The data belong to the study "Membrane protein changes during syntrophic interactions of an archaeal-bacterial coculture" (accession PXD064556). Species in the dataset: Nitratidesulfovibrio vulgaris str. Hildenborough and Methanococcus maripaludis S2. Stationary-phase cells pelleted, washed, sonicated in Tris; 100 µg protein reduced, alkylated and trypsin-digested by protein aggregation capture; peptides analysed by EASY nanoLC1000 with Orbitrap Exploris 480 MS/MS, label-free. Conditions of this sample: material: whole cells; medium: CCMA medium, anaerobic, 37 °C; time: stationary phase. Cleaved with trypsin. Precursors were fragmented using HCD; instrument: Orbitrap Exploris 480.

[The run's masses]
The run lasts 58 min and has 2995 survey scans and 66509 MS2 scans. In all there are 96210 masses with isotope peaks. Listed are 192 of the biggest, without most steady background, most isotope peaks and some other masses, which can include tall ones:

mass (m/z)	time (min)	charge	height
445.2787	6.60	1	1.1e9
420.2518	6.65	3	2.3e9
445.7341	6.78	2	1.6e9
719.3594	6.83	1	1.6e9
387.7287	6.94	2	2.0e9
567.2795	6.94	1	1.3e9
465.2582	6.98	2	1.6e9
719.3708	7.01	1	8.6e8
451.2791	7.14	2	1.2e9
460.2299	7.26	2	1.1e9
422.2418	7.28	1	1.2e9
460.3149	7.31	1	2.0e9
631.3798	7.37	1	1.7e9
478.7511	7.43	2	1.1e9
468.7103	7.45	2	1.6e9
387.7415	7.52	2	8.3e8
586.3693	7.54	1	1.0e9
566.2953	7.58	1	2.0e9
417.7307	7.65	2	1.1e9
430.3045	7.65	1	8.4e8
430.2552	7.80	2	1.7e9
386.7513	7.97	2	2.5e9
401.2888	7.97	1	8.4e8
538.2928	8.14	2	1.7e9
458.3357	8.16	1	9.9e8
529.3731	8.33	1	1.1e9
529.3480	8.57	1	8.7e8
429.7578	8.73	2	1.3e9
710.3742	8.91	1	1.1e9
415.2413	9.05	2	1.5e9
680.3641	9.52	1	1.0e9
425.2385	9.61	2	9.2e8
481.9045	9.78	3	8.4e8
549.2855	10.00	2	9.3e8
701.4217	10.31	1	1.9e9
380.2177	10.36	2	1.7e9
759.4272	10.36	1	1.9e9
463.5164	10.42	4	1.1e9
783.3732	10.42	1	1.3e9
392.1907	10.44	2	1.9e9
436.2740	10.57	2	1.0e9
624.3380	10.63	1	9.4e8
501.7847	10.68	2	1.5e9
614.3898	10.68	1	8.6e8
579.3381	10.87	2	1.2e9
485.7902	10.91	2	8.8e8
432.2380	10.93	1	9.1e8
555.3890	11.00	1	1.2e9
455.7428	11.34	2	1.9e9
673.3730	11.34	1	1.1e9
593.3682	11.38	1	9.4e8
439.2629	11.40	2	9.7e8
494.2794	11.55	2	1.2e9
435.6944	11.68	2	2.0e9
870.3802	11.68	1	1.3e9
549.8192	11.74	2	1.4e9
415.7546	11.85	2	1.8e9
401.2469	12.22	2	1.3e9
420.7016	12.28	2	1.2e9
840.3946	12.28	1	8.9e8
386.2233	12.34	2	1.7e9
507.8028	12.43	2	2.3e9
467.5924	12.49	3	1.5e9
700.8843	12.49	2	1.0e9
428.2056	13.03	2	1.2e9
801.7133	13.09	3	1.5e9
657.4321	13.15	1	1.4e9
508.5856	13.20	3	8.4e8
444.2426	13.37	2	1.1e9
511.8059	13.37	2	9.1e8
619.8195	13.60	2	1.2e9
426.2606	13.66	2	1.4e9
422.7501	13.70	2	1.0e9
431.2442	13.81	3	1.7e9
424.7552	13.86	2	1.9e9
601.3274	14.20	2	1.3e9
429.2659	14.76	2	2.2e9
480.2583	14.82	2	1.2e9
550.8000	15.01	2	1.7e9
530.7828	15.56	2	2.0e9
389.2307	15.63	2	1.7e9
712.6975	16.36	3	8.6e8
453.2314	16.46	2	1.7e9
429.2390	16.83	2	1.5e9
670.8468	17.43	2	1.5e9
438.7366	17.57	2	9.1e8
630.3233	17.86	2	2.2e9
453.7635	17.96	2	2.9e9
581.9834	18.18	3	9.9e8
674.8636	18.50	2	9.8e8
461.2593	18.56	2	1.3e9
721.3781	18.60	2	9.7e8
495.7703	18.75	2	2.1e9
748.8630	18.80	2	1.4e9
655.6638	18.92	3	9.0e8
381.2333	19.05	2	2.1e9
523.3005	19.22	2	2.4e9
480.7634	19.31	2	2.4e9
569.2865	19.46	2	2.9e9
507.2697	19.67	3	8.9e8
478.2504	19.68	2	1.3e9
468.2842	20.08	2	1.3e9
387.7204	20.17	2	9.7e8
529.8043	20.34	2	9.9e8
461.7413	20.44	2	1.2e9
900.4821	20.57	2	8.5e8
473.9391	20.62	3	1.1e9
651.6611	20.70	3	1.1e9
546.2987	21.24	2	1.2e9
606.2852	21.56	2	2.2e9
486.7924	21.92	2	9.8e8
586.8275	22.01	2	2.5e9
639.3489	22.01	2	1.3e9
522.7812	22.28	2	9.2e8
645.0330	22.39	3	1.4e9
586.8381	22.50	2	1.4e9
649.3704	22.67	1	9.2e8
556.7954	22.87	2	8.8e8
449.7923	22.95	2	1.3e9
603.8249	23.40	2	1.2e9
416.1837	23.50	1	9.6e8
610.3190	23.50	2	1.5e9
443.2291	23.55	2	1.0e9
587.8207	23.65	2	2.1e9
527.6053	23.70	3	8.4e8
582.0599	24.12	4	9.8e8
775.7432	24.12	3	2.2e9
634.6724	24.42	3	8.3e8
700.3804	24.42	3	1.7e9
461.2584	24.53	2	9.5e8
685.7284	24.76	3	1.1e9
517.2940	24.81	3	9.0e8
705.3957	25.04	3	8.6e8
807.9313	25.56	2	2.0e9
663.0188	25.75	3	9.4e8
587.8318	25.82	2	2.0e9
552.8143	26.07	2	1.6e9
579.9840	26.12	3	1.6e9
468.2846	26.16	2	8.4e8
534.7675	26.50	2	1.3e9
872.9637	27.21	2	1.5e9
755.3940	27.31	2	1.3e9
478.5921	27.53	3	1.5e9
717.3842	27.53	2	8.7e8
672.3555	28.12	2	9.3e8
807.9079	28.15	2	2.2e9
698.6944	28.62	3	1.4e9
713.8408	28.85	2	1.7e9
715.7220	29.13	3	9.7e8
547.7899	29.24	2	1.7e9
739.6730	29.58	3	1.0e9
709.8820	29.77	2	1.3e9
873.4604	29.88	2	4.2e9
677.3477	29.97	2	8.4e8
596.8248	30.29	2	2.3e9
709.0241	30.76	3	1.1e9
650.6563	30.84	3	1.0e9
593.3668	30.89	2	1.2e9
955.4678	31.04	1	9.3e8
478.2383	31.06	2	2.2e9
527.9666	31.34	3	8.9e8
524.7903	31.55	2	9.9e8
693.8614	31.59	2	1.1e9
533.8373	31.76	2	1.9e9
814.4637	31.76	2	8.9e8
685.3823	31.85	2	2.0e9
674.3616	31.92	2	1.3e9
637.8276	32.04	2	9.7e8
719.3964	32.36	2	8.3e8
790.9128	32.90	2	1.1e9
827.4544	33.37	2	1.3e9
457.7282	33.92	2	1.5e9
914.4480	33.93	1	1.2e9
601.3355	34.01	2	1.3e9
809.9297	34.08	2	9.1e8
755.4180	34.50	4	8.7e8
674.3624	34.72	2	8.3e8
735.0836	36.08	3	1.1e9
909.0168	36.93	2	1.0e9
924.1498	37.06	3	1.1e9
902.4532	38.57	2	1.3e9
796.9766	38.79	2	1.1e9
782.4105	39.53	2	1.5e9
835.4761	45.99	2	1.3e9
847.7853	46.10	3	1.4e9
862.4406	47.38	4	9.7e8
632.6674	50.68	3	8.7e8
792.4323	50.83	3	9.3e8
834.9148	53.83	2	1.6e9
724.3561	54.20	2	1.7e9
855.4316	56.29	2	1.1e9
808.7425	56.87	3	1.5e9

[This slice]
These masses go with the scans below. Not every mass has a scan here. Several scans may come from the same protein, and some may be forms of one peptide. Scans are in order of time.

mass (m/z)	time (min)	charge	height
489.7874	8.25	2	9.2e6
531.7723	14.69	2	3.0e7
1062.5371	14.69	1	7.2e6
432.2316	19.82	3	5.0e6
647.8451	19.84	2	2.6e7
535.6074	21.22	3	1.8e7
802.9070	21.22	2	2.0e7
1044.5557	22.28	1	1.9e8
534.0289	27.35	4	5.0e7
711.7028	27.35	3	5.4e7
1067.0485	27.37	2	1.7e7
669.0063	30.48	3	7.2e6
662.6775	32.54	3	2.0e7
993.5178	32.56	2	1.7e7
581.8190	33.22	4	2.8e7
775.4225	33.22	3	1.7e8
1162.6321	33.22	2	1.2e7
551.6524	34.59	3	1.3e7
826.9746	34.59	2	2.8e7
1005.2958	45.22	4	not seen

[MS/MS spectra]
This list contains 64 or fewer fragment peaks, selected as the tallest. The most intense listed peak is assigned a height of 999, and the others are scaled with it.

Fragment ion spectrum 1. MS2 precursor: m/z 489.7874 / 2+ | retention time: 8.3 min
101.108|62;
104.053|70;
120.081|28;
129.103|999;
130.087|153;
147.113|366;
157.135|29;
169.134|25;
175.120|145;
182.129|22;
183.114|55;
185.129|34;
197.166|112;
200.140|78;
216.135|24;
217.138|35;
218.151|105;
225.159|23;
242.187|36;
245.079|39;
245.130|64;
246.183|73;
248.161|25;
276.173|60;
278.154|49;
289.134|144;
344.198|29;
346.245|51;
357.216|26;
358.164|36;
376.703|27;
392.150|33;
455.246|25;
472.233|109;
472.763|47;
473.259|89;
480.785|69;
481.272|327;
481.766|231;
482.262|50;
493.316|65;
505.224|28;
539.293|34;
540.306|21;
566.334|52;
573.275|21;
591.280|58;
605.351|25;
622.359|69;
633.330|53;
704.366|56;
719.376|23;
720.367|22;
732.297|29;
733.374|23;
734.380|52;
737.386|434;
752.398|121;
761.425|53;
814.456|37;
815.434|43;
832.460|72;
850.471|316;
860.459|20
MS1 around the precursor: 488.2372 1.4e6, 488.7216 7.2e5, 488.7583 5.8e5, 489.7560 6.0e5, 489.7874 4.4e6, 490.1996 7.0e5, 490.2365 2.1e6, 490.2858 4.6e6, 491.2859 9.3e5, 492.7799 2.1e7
First choice: KIDEFKAK
Match confidence: 0.99
Peak assignments: 101.108: a1, 120.081: immonium F, 129.103: y1-H2O, 130.087: y1-NH3, 147.113: y1, 200.140: y2-H2O, 218.151: y2, 225.159: b2-NH3, 242.187: b2, 245.079: internal DE, 276.173: internal FK, 346.245: y3, 357.216: b3, 358.164: internal IDE, 392.150: internal DEF, 480.785: prec-H2O++, 481.272: prec-NH3++, 493.316: y4, 622.359: y5, 633.330: b5, 719.376: y6-H2O, 720.367: y6-NH3, 737.386: y6, 761.425: b6, 814.456: b7-H2O, 815.434: b7-NH3, 832.460: b7, 850.471: y7

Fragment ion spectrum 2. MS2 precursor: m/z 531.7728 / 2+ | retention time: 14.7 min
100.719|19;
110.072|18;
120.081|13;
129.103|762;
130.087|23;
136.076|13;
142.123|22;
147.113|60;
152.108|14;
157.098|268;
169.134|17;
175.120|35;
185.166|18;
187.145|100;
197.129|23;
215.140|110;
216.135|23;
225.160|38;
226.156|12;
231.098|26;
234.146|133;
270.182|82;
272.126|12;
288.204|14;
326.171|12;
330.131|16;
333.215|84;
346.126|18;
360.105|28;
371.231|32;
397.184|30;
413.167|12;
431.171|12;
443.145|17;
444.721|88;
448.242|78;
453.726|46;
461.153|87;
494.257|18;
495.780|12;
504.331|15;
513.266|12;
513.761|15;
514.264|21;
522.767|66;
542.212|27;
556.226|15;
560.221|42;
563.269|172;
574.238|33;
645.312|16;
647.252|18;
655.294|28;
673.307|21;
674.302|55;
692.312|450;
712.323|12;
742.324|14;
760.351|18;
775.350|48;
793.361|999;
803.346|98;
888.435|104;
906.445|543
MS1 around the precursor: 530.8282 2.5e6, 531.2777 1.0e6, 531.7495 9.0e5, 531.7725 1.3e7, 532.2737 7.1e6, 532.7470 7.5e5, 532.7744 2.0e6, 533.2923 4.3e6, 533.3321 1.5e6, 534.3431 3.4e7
First choice: GVLTEDDVSK
Match confidence: 0.99
Peak assignments: 129.103: a2, 130.087: y1-NH3, 147.113: y1, 157.098: b2, 187.145: internal LT-CO, 197.129: internal LT-H2O, 215.140: internal LT, 216.135: y2-H2O, 231.098: internal TE, 234.146: y2, 270.182: b3, 330.131: internal DDV, 333.215: y3, 346.126: internal TED, 360.105: internal EDD, 371.231: b4, 397.184: y7++, 444.721: y8-H2O++, 448.242: y4, 453.726: y8++, 461.153: internal TEDD, 494.257: y9-H2O++, 522.767: prec-H2O++, 563.269: y5, 674.302: y6-H2O, 692.312: y6, 712.323: b7-H2O, 775.350: y7-H2O, 793.361: y7, 888.435: y8-H2O, 906.445: y8

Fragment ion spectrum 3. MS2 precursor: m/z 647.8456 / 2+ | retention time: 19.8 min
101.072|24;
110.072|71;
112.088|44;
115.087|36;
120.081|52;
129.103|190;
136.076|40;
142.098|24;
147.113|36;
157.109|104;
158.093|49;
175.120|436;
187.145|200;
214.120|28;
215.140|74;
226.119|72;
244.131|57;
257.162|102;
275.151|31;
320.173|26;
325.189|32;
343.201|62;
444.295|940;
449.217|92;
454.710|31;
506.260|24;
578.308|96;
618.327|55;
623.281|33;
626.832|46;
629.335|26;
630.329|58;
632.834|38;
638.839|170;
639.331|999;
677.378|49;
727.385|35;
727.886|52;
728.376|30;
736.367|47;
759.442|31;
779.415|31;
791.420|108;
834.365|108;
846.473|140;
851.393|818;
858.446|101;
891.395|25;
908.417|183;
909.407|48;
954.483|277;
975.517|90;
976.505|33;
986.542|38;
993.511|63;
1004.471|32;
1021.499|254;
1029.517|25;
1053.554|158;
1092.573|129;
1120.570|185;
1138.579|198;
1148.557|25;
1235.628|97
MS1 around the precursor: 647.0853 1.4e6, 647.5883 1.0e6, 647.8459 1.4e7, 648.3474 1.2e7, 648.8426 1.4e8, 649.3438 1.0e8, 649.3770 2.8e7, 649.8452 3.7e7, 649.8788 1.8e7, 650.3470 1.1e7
First choice: RYESSIDGLVR
Match confidence: 0.99
Peak assignments: 112.088: immonium R-NH3, 136.076: immonium Y, 157.109: y1-H2O, 158.093: y1-NH3, 175.120: y1, 257.162: y2-NH3, 320.173: b2, 444.295: y4, 449.217: b3, 454.710: b8++, 623.281: b5, 638.839: prec-H2O++, 639.331: prec-NH3++, 736.367: b6, 759.442: y7, 834.365: b7-NH3, 846.473: y8, 851.393: b7, 891.395: b8-NH3, 908.417: b8, 975.517: y9, 993.511: a9, 1004.471: b9-NH3, 1021.499: b9, 1092.573: a10, 1120.570: b10, 1138.579: y10
Probably co-isolated: DKVYNVAFGQR (2+, m/z 648.84): 244.131: b2, 343.201: b3, 506.260: b4, 578.308: y5, 677.378: y6, 791.420: y7, 954.483: y8, 1053.554: y9

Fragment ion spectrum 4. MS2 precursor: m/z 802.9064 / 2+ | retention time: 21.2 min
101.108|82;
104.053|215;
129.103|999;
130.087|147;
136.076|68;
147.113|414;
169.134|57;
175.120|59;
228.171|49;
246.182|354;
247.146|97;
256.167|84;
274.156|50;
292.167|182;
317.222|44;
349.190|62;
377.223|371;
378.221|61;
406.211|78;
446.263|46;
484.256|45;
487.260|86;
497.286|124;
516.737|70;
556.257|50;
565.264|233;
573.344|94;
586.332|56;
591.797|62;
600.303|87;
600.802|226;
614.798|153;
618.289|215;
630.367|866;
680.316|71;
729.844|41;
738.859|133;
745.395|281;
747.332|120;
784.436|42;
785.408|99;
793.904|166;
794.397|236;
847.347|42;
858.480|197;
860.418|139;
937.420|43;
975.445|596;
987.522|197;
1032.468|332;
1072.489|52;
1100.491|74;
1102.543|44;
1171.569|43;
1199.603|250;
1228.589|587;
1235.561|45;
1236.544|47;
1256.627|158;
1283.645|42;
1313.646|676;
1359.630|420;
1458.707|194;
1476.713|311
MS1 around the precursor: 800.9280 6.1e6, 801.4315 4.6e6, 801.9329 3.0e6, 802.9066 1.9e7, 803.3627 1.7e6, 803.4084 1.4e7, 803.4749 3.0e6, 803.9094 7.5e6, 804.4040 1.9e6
First choice: KYGGPDEIDGPVMVK
Match confidence: 0.99
Peak assignments: 101.108: a1, 104.053: immonium M, 129.103: y1-H2O, 130.087: y1-NH3, 136.076: immonium Y, 147.113: y1, 228.171: y2-H2O, 246.182: y2, 274.156: b2-H2O, 292.167: b2, 349.190: b3, 377.223: y3, 406.211: b4, 516.737: b10++, 556.257: b11-H2O++, 565.264: b11++, 573.344: y5, 591.797: y11-NH3++, 600.303: y11++, 614.798: b12++, 618.289: b6, 630.367: y6, 680.316: b13++, 738.859: y14++, 745.395: y7, 747.332: b7, 793.904: prec-H2O++, 794.397: prec-NH3++, 858.480: y8, 860.418: b8, 975.445: b9, 987.522: y9, 1032.468: b10, 1102.543: y10, 1199.603: y11, 1228.589: b12, 1256.627: y12, 1313.646: y13, 1359.630: b13, 1458.707: b14, 1476.713: y14

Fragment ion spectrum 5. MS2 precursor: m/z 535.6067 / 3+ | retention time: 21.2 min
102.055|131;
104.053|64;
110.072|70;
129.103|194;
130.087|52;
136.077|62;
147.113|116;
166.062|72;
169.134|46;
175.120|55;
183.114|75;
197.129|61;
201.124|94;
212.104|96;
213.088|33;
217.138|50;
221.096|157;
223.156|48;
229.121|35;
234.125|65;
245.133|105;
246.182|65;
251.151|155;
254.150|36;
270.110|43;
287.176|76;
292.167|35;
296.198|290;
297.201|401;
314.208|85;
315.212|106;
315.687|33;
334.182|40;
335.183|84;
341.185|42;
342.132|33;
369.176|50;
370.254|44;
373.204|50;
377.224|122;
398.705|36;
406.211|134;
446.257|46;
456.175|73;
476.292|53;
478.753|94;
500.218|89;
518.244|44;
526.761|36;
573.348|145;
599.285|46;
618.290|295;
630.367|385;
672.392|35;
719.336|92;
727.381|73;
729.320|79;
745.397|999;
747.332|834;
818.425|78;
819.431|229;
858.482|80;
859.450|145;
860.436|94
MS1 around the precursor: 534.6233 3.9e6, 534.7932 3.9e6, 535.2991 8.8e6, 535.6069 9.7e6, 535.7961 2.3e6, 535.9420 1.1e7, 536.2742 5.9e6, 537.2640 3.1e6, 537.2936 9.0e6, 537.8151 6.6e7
The same neutral mass as scan 4, at another charge and at about the same time. Shared peaks include scan 4's b7, y1, y2, y3, y5, y6, y7 and y8.
First choice: KYGGPDEIDGPVMVK
Match confidence: 0.99
Peak assignments: 102.055: immonium E, 104.053: immonium M, 129.103: y1-H2O, 130.087: y1-NH3, 136.077: immonium Y, 147.113: y1, 169.134: internal PV-CO, 197.129: internal PV, 201.124: internal ID-CO, 212.104: internal GGP, 213.088: internal PD, 229.121: internal ID, 246.182: y2, 254.150: internal GPV, 270.110: internal GPD, 287.176: y5++, 292.167: b2, 315.687: y6++, 342.132: internal PDE, 369.176: internal DGPV, 373.204: y7++, 377.224: y3, 406.211: b4, 476.292: y4, 573.348: y5, 618.290: b6, 630.367: y6, 719.336: a7, 727.381: y7-H2O, 729.320: b7-H2O, 745.397: y7, 747.332: b7, 858.482: y8

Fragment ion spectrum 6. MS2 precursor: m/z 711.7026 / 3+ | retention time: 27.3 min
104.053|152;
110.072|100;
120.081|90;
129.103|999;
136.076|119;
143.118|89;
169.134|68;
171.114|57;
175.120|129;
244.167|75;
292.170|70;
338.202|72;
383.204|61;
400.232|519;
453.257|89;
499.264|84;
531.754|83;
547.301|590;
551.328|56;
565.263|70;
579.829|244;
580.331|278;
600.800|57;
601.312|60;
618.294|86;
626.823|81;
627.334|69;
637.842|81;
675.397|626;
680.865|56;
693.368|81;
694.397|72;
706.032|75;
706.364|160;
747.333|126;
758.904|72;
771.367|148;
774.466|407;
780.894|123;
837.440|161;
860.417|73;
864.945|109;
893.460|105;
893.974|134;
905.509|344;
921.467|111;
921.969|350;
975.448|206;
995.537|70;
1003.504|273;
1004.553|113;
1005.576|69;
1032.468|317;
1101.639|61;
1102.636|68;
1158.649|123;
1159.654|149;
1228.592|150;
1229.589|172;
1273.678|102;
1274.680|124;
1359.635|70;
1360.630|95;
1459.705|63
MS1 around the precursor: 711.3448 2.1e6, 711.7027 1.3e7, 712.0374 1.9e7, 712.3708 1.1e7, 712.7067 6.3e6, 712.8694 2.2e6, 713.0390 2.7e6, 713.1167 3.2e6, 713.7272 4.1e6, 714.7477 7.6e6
Relative to scan 5, this peptide measures about 528.29 Da heavier. Shared peaks include scan 5's b2, b6 and b7. Moved by the same mass, divided by the ion's charge: that scan's y1 to 675.397 (y6 here), y2 to 774.466 (y7 here), y3 to 905.509 (y8 here), y6 to 1158.649 (y11 here), y6++ to 579.829 (y11++ here).
First choice: KYGGPDEIDGPVMVKFPGAR
Match confidence: 0.99
Peak assignments: 104.053: immonium M, 120.081: immonium F, 136.076: immonium Y, 175.120: y1, 292.170: b2, 338.202: y6++, 383.204: y4-NH3, 400.232: y4, 453.257: y8++, 547.301: y5, 565.263: b11++, 579.829: y11++, 580.331: y11++ M+1, 618.294: b6, 675.397: y6, 706.032: prec-NH3+++, 706.364: prec-NH3+++ M+1, 747.333: b7, 774.466: y7, 860.417: b8, 905.509: y8, 921.467: y18++, 975.448: b9, 1032.468: b10, 1158.649: y11, 1159.654: y11 M+1, 1228.592: b12, 1229.589: b12 M+1, 1273.678: y12, 1274.680: y12 M+1, 1359.635: b13, 1360.630: b13 M+1

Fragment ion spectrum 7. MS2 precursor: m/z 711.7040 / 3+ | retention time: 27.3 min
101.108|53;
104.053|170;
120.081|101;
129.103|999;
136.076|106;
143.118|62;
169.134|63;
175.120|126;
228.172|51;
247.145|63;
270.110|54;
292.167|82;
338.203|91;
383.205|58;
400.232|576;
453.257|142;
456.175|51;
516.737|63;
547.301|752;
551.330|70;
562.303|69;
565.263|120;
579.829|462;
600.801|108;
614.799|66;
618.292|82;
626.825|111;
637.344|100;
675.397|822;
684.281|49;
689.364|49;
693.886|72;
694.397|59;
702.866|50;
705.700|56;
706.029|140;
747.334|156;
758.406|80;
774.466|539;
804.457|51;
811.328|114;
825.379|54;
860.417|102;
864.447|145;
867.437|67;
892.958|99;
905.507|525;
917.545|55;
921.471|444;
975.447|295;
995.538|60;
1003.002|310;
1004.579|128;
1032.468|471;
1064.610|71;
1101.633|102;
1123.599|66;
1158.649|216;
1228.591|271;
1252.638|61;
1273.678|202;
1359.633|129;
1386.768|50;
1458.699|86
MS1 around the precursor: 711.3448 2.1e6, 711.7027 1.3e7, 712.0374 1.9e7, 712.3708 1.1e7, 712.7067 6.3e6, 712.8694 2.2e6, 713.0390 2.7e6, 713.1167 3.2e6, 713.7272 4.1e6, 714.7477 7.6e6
The same precursor as scan 6 and at about the same time. Recurring here: scan 6's y6++, y7, y8, y8++, y11, y11++, y12 and y18++.
First choice: KYGGPDEIDGPVMVKFPGAR
Match confidence: 0.99
Peak assignments: 101.108: a1, 104.053: immonium M, 120.081: immonium F, 136.076: immonium Y, 175.120: y1, 228.172: internal VK, 270.110: internal GPD, 292.167: b2, 338.203: y6++, 383.205: y4-NH3, 400.232: y4, 453.257: y8++, 516.737: b10++, 547.301: y5, 565.263: b11++, 579.829: y11++, 614.799: b12++, 618.292: b6, 637.344: y12++, 675.397: y6, 693.886: y13++, 705.700: prec-H2O+++, 706.029: prec-NH3+++, 747.334: b7, 758.406: y14++, 774.466: y7, 860.417: b8, 864.447: y16++, 867.437: b16++, 892.958: y17++, 905.507: y8, 921.471: y18++, 975.447: b9, 1003.002: y19++, 1004.579: y9, 1032.468: b10, 1101.633: y10, 1158.649: y11, 1228.591: b12, 1273.678: y12, 1359.633: b13, 1386.768: y13, 1458.699: b14

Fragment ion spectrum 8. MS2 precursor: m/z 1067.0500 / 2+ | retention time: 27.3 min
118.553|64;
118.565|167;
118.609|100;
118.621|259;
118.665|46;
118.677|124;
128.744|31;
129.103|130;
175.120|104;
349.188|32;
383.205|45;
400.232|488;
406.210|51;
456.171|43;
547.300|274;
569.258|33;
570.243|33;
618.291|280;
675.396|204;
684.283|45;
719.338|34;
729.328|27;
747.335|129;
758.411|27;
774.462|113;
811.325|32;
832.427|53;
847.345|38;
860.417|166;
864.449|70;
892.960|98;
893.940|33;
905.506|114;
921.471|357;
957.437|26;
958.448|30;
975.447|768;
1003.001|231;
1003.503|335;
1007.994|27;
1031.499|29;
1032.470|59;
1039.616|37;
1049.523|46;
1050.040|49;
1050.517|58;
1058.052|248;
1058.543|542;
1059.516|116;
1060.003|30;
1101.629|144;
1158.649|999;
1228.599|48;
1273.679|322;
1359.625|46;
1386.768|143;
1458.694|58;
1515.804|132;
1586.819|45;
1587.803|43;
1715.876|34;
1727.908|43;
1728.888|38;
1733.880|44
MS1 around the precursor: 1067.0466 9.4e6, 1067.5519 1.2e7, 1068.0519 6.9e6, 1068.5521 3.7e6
The same neutral mass as scan 6, in a different charge state and at about the same time. Recurring here: scan 6's y4, y5, y6, y7, y8, y11, y12 and y18++.
First choice: KYGGPDEIDGPVMVKFPGAR
Match confidence: 0.99
Peak assignments: 175.120: y1, 349.188: b3, 383.205: y4-NH3, 400.232: y4, 406.210: b4, 547.300: y5, 570.243: internal PDEID, 618.291: b6, 675.396: y6, 719.338: a7, 729.328: b7-H2O, 747.335: b7, 758.411: y14++, 774.462: y7, 832.427: a8, 860.417: b8, 864.449: y16++, 892.960: y17++, 905.506: y8, 921.471: y18++, 957.437: b9-H2O, 958.448: b9-H2O M+1, 975.447: b9, 1003.001: y19++, 1003.503: y19++ M+1, 1032.470: b10, 1058.052: prec-H2O++, 1058.543: prec-NH3++, 1101.629: y10, 1158.649: y11, 1228.599: b12, 1273.679: y12, 1359.625: b13, 1386.768: y13, 1458.694: b14, 1515.804: y14, 1733.880: b16

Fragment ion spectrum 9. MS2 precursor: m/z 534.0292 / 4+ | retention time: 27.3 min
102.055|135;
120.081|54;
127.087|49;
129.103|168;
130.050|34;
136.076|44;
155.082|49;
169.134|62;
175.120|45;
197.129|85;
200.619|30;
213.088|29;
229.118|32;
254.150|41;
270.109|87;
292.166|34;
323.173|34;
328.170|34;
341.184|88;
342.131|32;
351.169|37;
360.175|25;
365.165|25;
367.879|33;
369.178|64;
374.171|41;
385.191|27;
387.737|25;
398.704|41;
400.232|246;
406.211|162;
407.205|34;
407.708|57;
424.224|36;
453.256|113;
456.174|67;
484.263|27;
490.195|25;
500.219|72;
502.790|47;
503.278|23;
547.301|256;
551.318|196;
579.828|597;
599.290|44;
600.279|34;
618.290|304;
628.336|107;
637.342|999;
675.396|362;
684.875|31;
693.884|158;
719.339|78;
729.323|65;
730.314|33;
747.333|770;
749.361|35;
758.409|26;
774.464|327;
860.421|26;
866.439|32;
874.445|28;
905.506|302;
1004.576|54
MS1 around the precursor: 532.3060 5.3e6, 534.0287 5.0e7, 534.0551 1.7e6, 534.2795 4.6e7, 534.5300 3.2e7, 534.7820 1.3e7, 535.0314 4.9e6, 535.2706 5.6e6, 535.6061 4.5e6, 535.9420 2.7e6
The same neutral mass as scan 6, at another charge and at about the same time. Shared peaks include scan 6's y1, y4, y5, y6, y7, y8, y8++ and y11++.
First choice: KYGGPDEIDGPVMVKFPGAR
Match confidence: 0.99
Peak assignments: 102.055: immonium E, 120.081: immonium F, 127.087: internal GP-CO, 136.076: immonium Y, 155.082: internal GP, 169.134: internal PV-CO, 175.120: y1, 197.129: internal PV, 200.619: y4++, 213.088: internal PD, 229.118: internal ID, 254.150: internal GPV, 270.109: internal GPD, 292.166: b2, 328.170: internal PVM, 342.131: internal PDE, 365.165: b7-H2O++, 367.879: y10+++, 369.178: internal DGPV, 374.171: b7++, 385.191: internal GPVM, 387.737: y7++, 400.232: y4, 406.211: b4, 453.256: y8++, 502.790: y9++, 547.301: y5, 551.318: y10++, 579.828: y11++, 600.279: b6-H2O, 618.290: b6, 628.336: y12-H2O++, 637.342: y12++, 675.396: y6, 684.875: y13-H2O++, 693.884: y13++, 719.339: a7, 729.323: b7-H2O, 747.333: b7, 758.409: y14++, 774.464: y7, 860.421: b8, 905.506: y8, 1004.576: y9

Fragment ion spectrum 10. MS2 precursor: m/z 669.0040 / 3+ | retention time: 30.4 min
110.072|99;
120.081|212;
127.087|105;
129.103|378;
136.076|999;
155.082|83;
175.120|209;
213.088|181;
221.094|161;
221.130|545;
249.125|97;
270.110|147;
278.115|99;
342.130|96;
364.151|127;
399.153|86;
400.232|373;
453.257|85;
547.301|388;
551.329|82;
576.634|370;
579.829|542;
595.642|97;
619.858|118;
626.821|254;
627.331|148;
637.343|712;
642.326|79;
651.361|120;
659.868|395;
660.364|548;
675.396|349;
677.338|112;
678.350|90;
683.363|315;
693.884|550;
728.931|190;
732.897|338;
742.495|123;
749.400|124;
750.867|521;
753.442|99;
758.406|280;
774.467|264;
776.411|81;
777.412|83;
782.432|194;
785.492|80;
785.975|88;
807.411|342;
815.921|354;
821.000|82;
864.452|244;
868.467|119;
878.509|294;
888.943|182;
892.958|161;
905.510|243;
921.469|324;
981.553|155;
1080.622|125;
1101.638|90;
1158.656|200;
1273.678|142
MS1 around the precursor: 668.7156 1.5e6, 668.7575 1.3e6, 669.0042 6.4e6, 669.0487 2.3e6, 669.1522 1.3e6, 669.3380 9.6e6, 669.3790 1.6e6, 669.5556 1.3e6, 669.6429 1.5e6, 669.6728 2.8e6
Compared with scan 8, this peptide measures about 128.10 Da lighter. The peaks in common include scan 8's y8, y10, y11, y12, y14++, y16++, y17++ and y18++. Shifted by that mass: that scan's b3 to 221.094 (b2 here), b4 to 278.115 (b3 here).
First choice: YGGPDEIDGPVMVKFPGAR
Match confidence: 0.99
Peak assignments: 120.081: immonium F, 127.087: internal GP-CO, 136.076: immonium Y, 155.082: internal GP, 175.120: y1, 213.088: internal PD, 221.094: b2, 270.110: internal GPD, 278.115: b3, 342.130: internal PDE, 399.153: internal GPDE, 400.232: y4, 453.257: y8++, 547.301: y5, 576.634: y16+++, 579.829: y11++, 595.642: y17+++, 637.343: y12++, 675.396: y6, 693.884: y13++, 749.400: y14-H2O++, 758.406: y14++, 774.467: y7, 807.411: y15-NH3++, 815.921: y15++, 864.452: y16++, 892.958: y17++, 905.510: y8, 921.469: y18++, 1101.638: y10, 1158.656: y11, 1273.678: y12

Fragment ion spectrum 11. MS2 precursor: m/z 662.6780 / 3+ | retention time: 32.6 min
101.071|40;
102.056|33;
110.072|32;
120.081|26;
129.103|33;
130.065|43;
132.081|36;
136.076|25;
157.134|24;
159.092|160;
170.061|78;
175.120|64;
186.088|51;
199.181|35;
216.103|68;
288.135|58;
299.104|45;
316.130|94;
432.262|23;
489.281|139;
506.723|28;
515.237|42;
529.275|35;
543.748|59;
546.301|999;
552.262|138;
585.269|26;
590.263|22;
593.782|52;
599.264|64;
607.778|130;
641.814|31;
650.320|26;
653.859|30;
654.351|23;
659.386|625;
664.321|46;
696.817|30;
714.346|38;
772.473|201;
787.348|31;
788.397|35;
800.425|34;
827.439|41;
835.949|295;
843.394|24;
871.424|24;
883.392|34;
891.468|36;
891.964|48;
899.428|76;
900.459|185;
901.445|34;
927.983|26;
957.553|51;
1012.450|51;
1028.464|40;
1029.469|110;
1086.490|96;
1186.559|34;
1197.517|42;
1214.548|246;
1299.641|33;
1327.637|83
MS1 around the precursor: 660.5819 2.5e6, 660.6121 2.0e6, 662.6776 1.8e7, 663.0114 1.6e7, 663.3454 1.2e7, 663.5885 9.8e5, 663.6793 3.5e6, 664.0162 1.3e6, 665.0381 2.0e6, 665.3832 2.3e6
First choice: WEAERDLEGQLLGGSGLR
Match confidence: 0.99
Peak assignments: 101.071: immonium Q, 102.056: immonium E, 159.092: immonium W, 175.120: y1, 186.088: internal GQ, 288.135: a2, 316.130: b2, 432.262: y4, 489.281: y5, 506.723: b8-NH3++, 515.237: b8++, 529.275: y6-NH3, 543.748: b9++, 546.301: y6, 599.264: b10-NH3++, 607.778: b10++, 659.386: y7, 664.321: b11++, 772.473: y8, 787.348: b6, 800.425: y15++, 827.439: y16-NH3++, 835.949: y16++, 883.392: b7-NH3, 891.468: y17-H2O++, 891.964: y17-NH3++, 957.553: y10, 1012.450: b8-NH3, 1029.469: b8, 1086.490: b9, 1186.559: a10, 1197.517: b10-NH3, 1214.548: b10, 1299.641: a11, 1327.637: b11

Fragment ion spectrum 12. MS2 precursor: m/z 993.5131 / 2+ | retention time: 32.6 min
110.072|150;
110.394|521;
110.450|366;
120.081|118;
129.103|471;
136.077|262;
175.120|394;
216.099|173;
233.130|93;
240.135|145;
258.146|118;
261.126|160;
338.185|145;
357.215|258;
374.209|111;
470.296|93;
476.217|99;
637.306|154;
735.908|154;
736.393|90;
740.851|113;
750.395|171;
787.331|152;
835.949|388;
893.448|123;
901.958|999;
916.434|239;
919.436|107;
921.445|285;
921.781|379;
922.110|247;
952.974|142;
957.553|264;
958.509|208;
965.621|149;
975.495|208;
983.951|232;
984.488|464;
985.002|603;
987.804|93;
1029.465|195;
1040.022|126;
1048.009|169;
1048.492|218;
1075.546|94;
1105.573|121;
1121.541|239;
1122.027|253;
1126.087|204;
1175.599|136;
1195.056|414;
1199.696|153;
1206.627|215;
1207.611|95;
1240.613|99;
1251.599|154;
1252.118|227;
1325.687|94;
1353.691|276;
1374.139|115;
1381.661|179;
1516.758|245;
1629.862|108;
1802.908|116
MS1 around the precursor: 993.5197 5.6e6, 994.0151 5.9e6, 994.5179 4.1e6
The same neutral mass as scan 11, at another charge and at about the same time. Shared peaks include scan 11's b8, y1, y10 and y16++.
First choice: WEAERDLEGQLLGGSGLR
Match confidence: 0.90
Peak assignments: 175.120: y1, 240.135: internal SGL-H2O, 258.146: internal SGL, 735.908: y14++, 835.949: y16++, 957.553: y10, 985.002: prec-NH3++, 1029.465: b8

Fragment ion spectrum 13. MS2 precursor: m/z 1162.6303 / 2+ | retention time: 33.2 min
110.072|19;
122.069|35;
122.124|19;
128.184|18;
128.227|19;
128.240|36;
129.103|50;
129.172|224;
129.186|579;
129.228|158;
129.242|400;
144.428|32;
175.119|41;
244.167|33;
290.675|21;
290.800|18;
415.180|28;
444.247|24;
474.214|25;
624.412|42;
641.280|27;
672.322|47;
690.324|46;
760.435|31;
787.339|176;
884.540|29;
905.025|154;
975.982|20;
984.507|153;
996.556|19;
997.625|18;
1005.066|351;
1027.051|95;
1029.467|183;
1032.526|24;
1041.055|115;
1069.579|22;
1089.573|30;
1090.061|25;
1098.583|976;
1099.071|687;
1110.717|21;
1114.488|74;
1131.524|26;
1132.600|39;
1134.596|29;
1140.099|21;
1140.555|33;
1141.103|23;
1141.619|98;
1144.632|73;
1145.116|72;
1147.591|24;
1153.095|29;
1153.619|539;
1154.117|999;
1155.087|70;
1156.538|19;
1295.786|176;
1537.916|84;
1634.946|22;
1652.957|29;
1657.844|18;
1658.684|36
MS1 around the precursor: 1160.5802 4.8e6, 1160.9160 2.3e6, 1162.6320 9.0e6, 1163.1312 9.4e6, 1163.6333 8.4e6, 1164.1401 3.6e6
Against scan 11, this peptide measures about 338.23 Da heavier. Recurring here: scan 11's b6 and b8. Shifted by that mass, divided by the ion's charge: that scan's y6 to 884.540 (y9 here), y7 to 997.625 (y10 here), y8 to 1110.717 (y11 here), y10 to 1295.786 (y13 here), y16++ to 1005.066 (y19++ here).
First choice: WEAERDLEGQLLGGSGLRIPK
Match confidence: 0.99
Peak assignments: 129.103: y1-H2O, 244.167: y2, 672.322: b5, 787.339: b6, 884.540: y9, 905.025: y17++, 975.982: b18-NH3++, 984.507: b18++, 996.556: y19-NH3++, 997.625: y10, 1005.066: y19++, 1029.467: b8, 1032.526: b19-NH3++, 1041.055: b19++, 1069.579: y20++, 1089.573: b20++, 1110.717: y11, 1153.619: prec-H2O++, 1154.117: prec-NH3++, 1295.786: y13, 1537.916: y15, 1634.946: y16-H2O, 1652.957: y16

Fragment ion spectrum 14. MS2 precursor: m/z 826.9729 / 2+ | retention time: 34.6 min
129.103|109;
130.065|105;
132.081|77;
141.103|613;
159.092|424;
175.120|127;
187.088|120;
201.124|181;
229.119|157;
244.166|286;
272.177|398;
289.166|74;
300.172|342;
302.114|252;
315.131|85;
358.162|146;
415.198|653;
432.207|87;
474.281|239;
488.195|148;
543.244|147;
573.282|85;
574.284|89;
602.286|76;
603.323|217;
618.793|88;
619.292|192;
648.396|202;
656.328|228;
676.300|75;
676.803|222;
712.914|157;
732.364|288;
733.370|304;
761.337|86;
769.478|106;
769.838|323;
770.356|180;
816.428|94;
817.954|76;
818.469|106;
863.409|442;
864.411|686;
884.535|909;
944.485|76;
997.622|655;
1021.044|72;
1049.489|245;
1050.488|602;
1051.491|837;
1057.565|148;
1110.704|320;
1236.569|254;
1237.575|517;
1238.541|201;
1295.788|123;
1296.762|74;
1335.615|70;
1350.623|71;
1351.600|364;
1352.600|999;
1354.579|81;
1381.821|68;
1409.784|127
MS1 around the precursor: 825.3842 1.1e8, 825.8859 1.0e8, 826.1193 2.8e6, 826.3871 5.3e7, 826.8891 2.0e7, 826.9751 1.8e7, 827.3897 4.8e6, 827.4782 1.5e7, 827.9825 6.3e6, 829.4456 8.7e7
Relative to scan 13, this peptide measures about 671.31 Da lighter. The peaks in common include that scan's y2, y9, y10, y11 and y13. Shifted by that mass: scan 13's b8 to 358.162 (b3 here).
First choice: DLEGQLLGGSGLRIPK
Match confidence: 0.90
Peak assignments: 129.103: y1-H2O, 201.124: a2, 229.119: b2, 244.166: y2, 315.131: internal EGQ, 358.162: b3, 543.244: b5, 648.396: y13++, 656.328: b6, 712.914: y14++, 884.535: y9, 997.622: y10, 1110.704: y11, 1295.788: y13, 1409.784: b14
Probably co-isolated: IWDWWMEEGKNR (2+, m/z 825.38): 175.120: y1, 289.166: y2, 300.172: b2, 415.198: b3, 474.281: y4, 603.323: y5, 732.364: y6, 863.409: y7, 1049.489: y8

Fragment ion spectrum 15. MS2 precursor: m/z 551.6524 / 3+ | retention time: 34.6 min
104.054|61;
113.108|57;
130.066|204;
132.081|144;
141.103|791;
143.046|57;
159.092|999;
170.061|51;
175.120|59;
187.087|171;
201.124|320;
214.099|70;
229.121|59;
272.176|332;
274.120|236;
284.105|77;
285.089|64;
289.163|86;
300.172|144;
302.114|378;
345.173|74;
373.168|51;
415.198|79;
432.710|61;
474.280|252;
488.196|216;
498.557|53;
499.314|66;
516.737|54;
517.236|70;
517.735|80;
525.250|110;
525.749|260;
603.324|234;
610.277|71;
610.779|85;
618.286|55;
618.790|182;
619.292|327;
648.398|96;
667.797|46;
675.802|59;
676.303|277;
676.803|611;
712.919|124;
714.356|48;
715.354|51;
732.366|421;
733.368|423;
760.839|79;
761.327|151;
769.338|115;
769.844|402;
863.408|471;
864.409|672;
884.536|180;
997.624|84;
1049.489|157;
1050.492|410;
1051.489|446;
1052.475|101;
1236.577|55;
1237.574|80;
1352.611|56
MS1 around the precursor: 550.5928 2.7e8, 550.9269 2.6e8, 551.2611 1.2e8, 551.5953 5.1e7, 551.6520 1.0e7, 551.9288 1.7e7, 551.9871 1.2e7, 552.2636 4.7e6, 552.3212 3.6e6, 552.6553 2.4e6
Same neutral mass as scan 14, in a different charge state and at about the same time. Shared peaks include scan 14's b2, y9, y10, y13++ and y14++.
First choice: DLEGQLLGGSGLRIPK
Match confidence: 0.90
Peak assignments: 201.124: a2, 229.121: b2, 499.314: y10++, 648.398: y13++, 712.919: y14++, 884.536: y9, 997.624: y10
Probably co-isolated: IWDWWMEEGKNR (3+, m/z 550.59): 175.120: y1, 289.163: y2, 300.172: b2, 415.198: b3, 474.280: y4, 603.324: y5, 732.366: y6, 863.408: y7, 1049.489: y8

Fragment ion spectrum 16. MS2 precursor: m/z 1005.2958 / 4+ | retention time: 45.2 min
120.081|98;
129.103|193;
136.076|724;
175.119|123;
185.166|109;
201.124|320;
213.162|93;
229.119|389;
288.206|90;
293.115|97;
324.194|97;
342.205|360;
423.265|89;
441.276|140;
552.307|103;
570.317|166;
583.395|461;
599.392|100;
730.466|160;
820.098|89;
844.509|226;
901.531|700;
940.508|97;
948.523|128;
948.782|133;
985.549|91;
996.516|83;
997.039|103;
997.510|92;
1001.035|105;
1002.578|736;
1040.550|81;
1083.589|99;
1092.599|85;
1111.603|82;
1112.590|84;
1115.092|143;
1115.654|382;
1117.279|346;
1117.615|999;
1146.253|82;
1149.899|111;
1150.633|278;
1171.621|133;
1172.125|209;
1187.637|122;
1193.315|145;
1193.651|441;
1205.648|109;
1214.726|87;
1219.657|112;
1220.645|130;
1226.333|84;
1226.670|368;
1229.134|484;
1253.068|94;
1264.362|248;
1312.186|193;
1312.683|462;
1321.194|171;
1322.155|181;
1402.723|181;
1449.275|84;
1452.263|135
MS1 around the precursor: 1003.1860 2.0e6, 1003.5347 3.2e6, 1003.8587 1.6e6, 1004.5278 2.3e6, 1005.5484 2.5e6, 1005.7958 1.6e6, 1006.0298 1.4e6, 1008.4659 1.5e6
First choice: YESSIDGLVRVPAKDQLELDIDPSYVITGNFPVVIR
Match confidence: 0.90
Peak assignments: 120.081: immonium F, 136.076: immonium Y, 175.119: y1, 185.166: internal LV-CO, 201.124: internal SI, 213.162: internal LV, 229.119: internal ID, 288.206: y2, 293.115: b2, 342.205: internal LDI, 583.395: y5, 730.466: y6, 844.509: y7, 901.531: y8, 985.549: y9-NH3, 1001.035: b18++, 1002.578: y9, 1115.092: b20++, 1115.654: y10, 1171.621: b21++, 1172.125: b21++ M+1, 1214.726: y11, 1219.657: b11, 1220.645: b22-NH3++, 1229.134: b22++, 1312.186: b24-H2O++, 1312.683: b24-NH3++, 1321.194: b24++, 1402.723: b25++, 1452.263: b26++

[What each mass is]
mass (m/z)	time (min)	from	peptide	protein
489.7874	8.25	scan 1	KIDEFKAK	purP
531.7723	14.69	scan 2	GVLTEDDVSK	purP
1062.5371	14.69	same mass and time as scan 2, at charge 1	GVLTEDDVSK	purP
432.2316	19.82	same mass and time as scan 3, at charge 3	RYESSIDGLVR	purP
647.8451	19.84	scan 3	RYESSIDGLVR	purP
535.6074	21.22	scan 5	KYGGPDEIDGPVMVK	purP
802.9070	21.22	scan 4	KYGGPDEIDGPVMVK	purP
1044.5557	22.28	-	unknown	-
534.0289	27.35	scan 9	KYGGPDEIDGPVMVKFPGAR	purP
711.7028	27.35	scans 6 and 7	KYGGPDEIDGPVMVKFPGAR	purP
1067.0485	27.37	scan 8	KYGGPDEIDGPVMVKFPGAR	purP
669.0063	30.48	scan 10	YGGPDEIDGPVMVKFPGAR	purP
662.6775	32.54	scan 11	WEAERDLEGQLLGGSGLR	purP
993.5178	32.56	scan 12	WEAERDLEGQLLGGSGLR	purP
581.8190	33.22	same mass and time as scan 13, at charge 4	WEAERDLEGQLLGGSGLRIPK	purP
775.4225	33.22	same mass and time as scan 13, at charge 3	WEAERDLEGQLLGGSGLRIPK	purP
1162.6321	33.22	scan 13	WEAERDLEGQLLGGSGLRIPK	purP
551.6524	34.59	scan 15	DLEGQLLGGSGLRIPK	purP
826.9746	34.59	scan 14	DLEGQLLGGSGLRIPK	purP
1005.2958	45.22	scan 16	YESSIDGLVRVPAKDQLELDIDPSYVITGNFPVVIR	purP

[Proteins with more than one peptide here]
- Scans 1, 2, 3, 4, 5, 6, 7, 8, 9, 10, 11, 12, 13, 14, 15 and 16: 10 peptides of 5-formaminoimidazole-4-carboxamide-1-(beta)-D-ribofuranosyl 5'-monophosphate synthetase (purP, Q6LXH8, Methanococcus maripaludis). These scans cover residues 121-161, 178-195 and 228-264 of its 361 residues.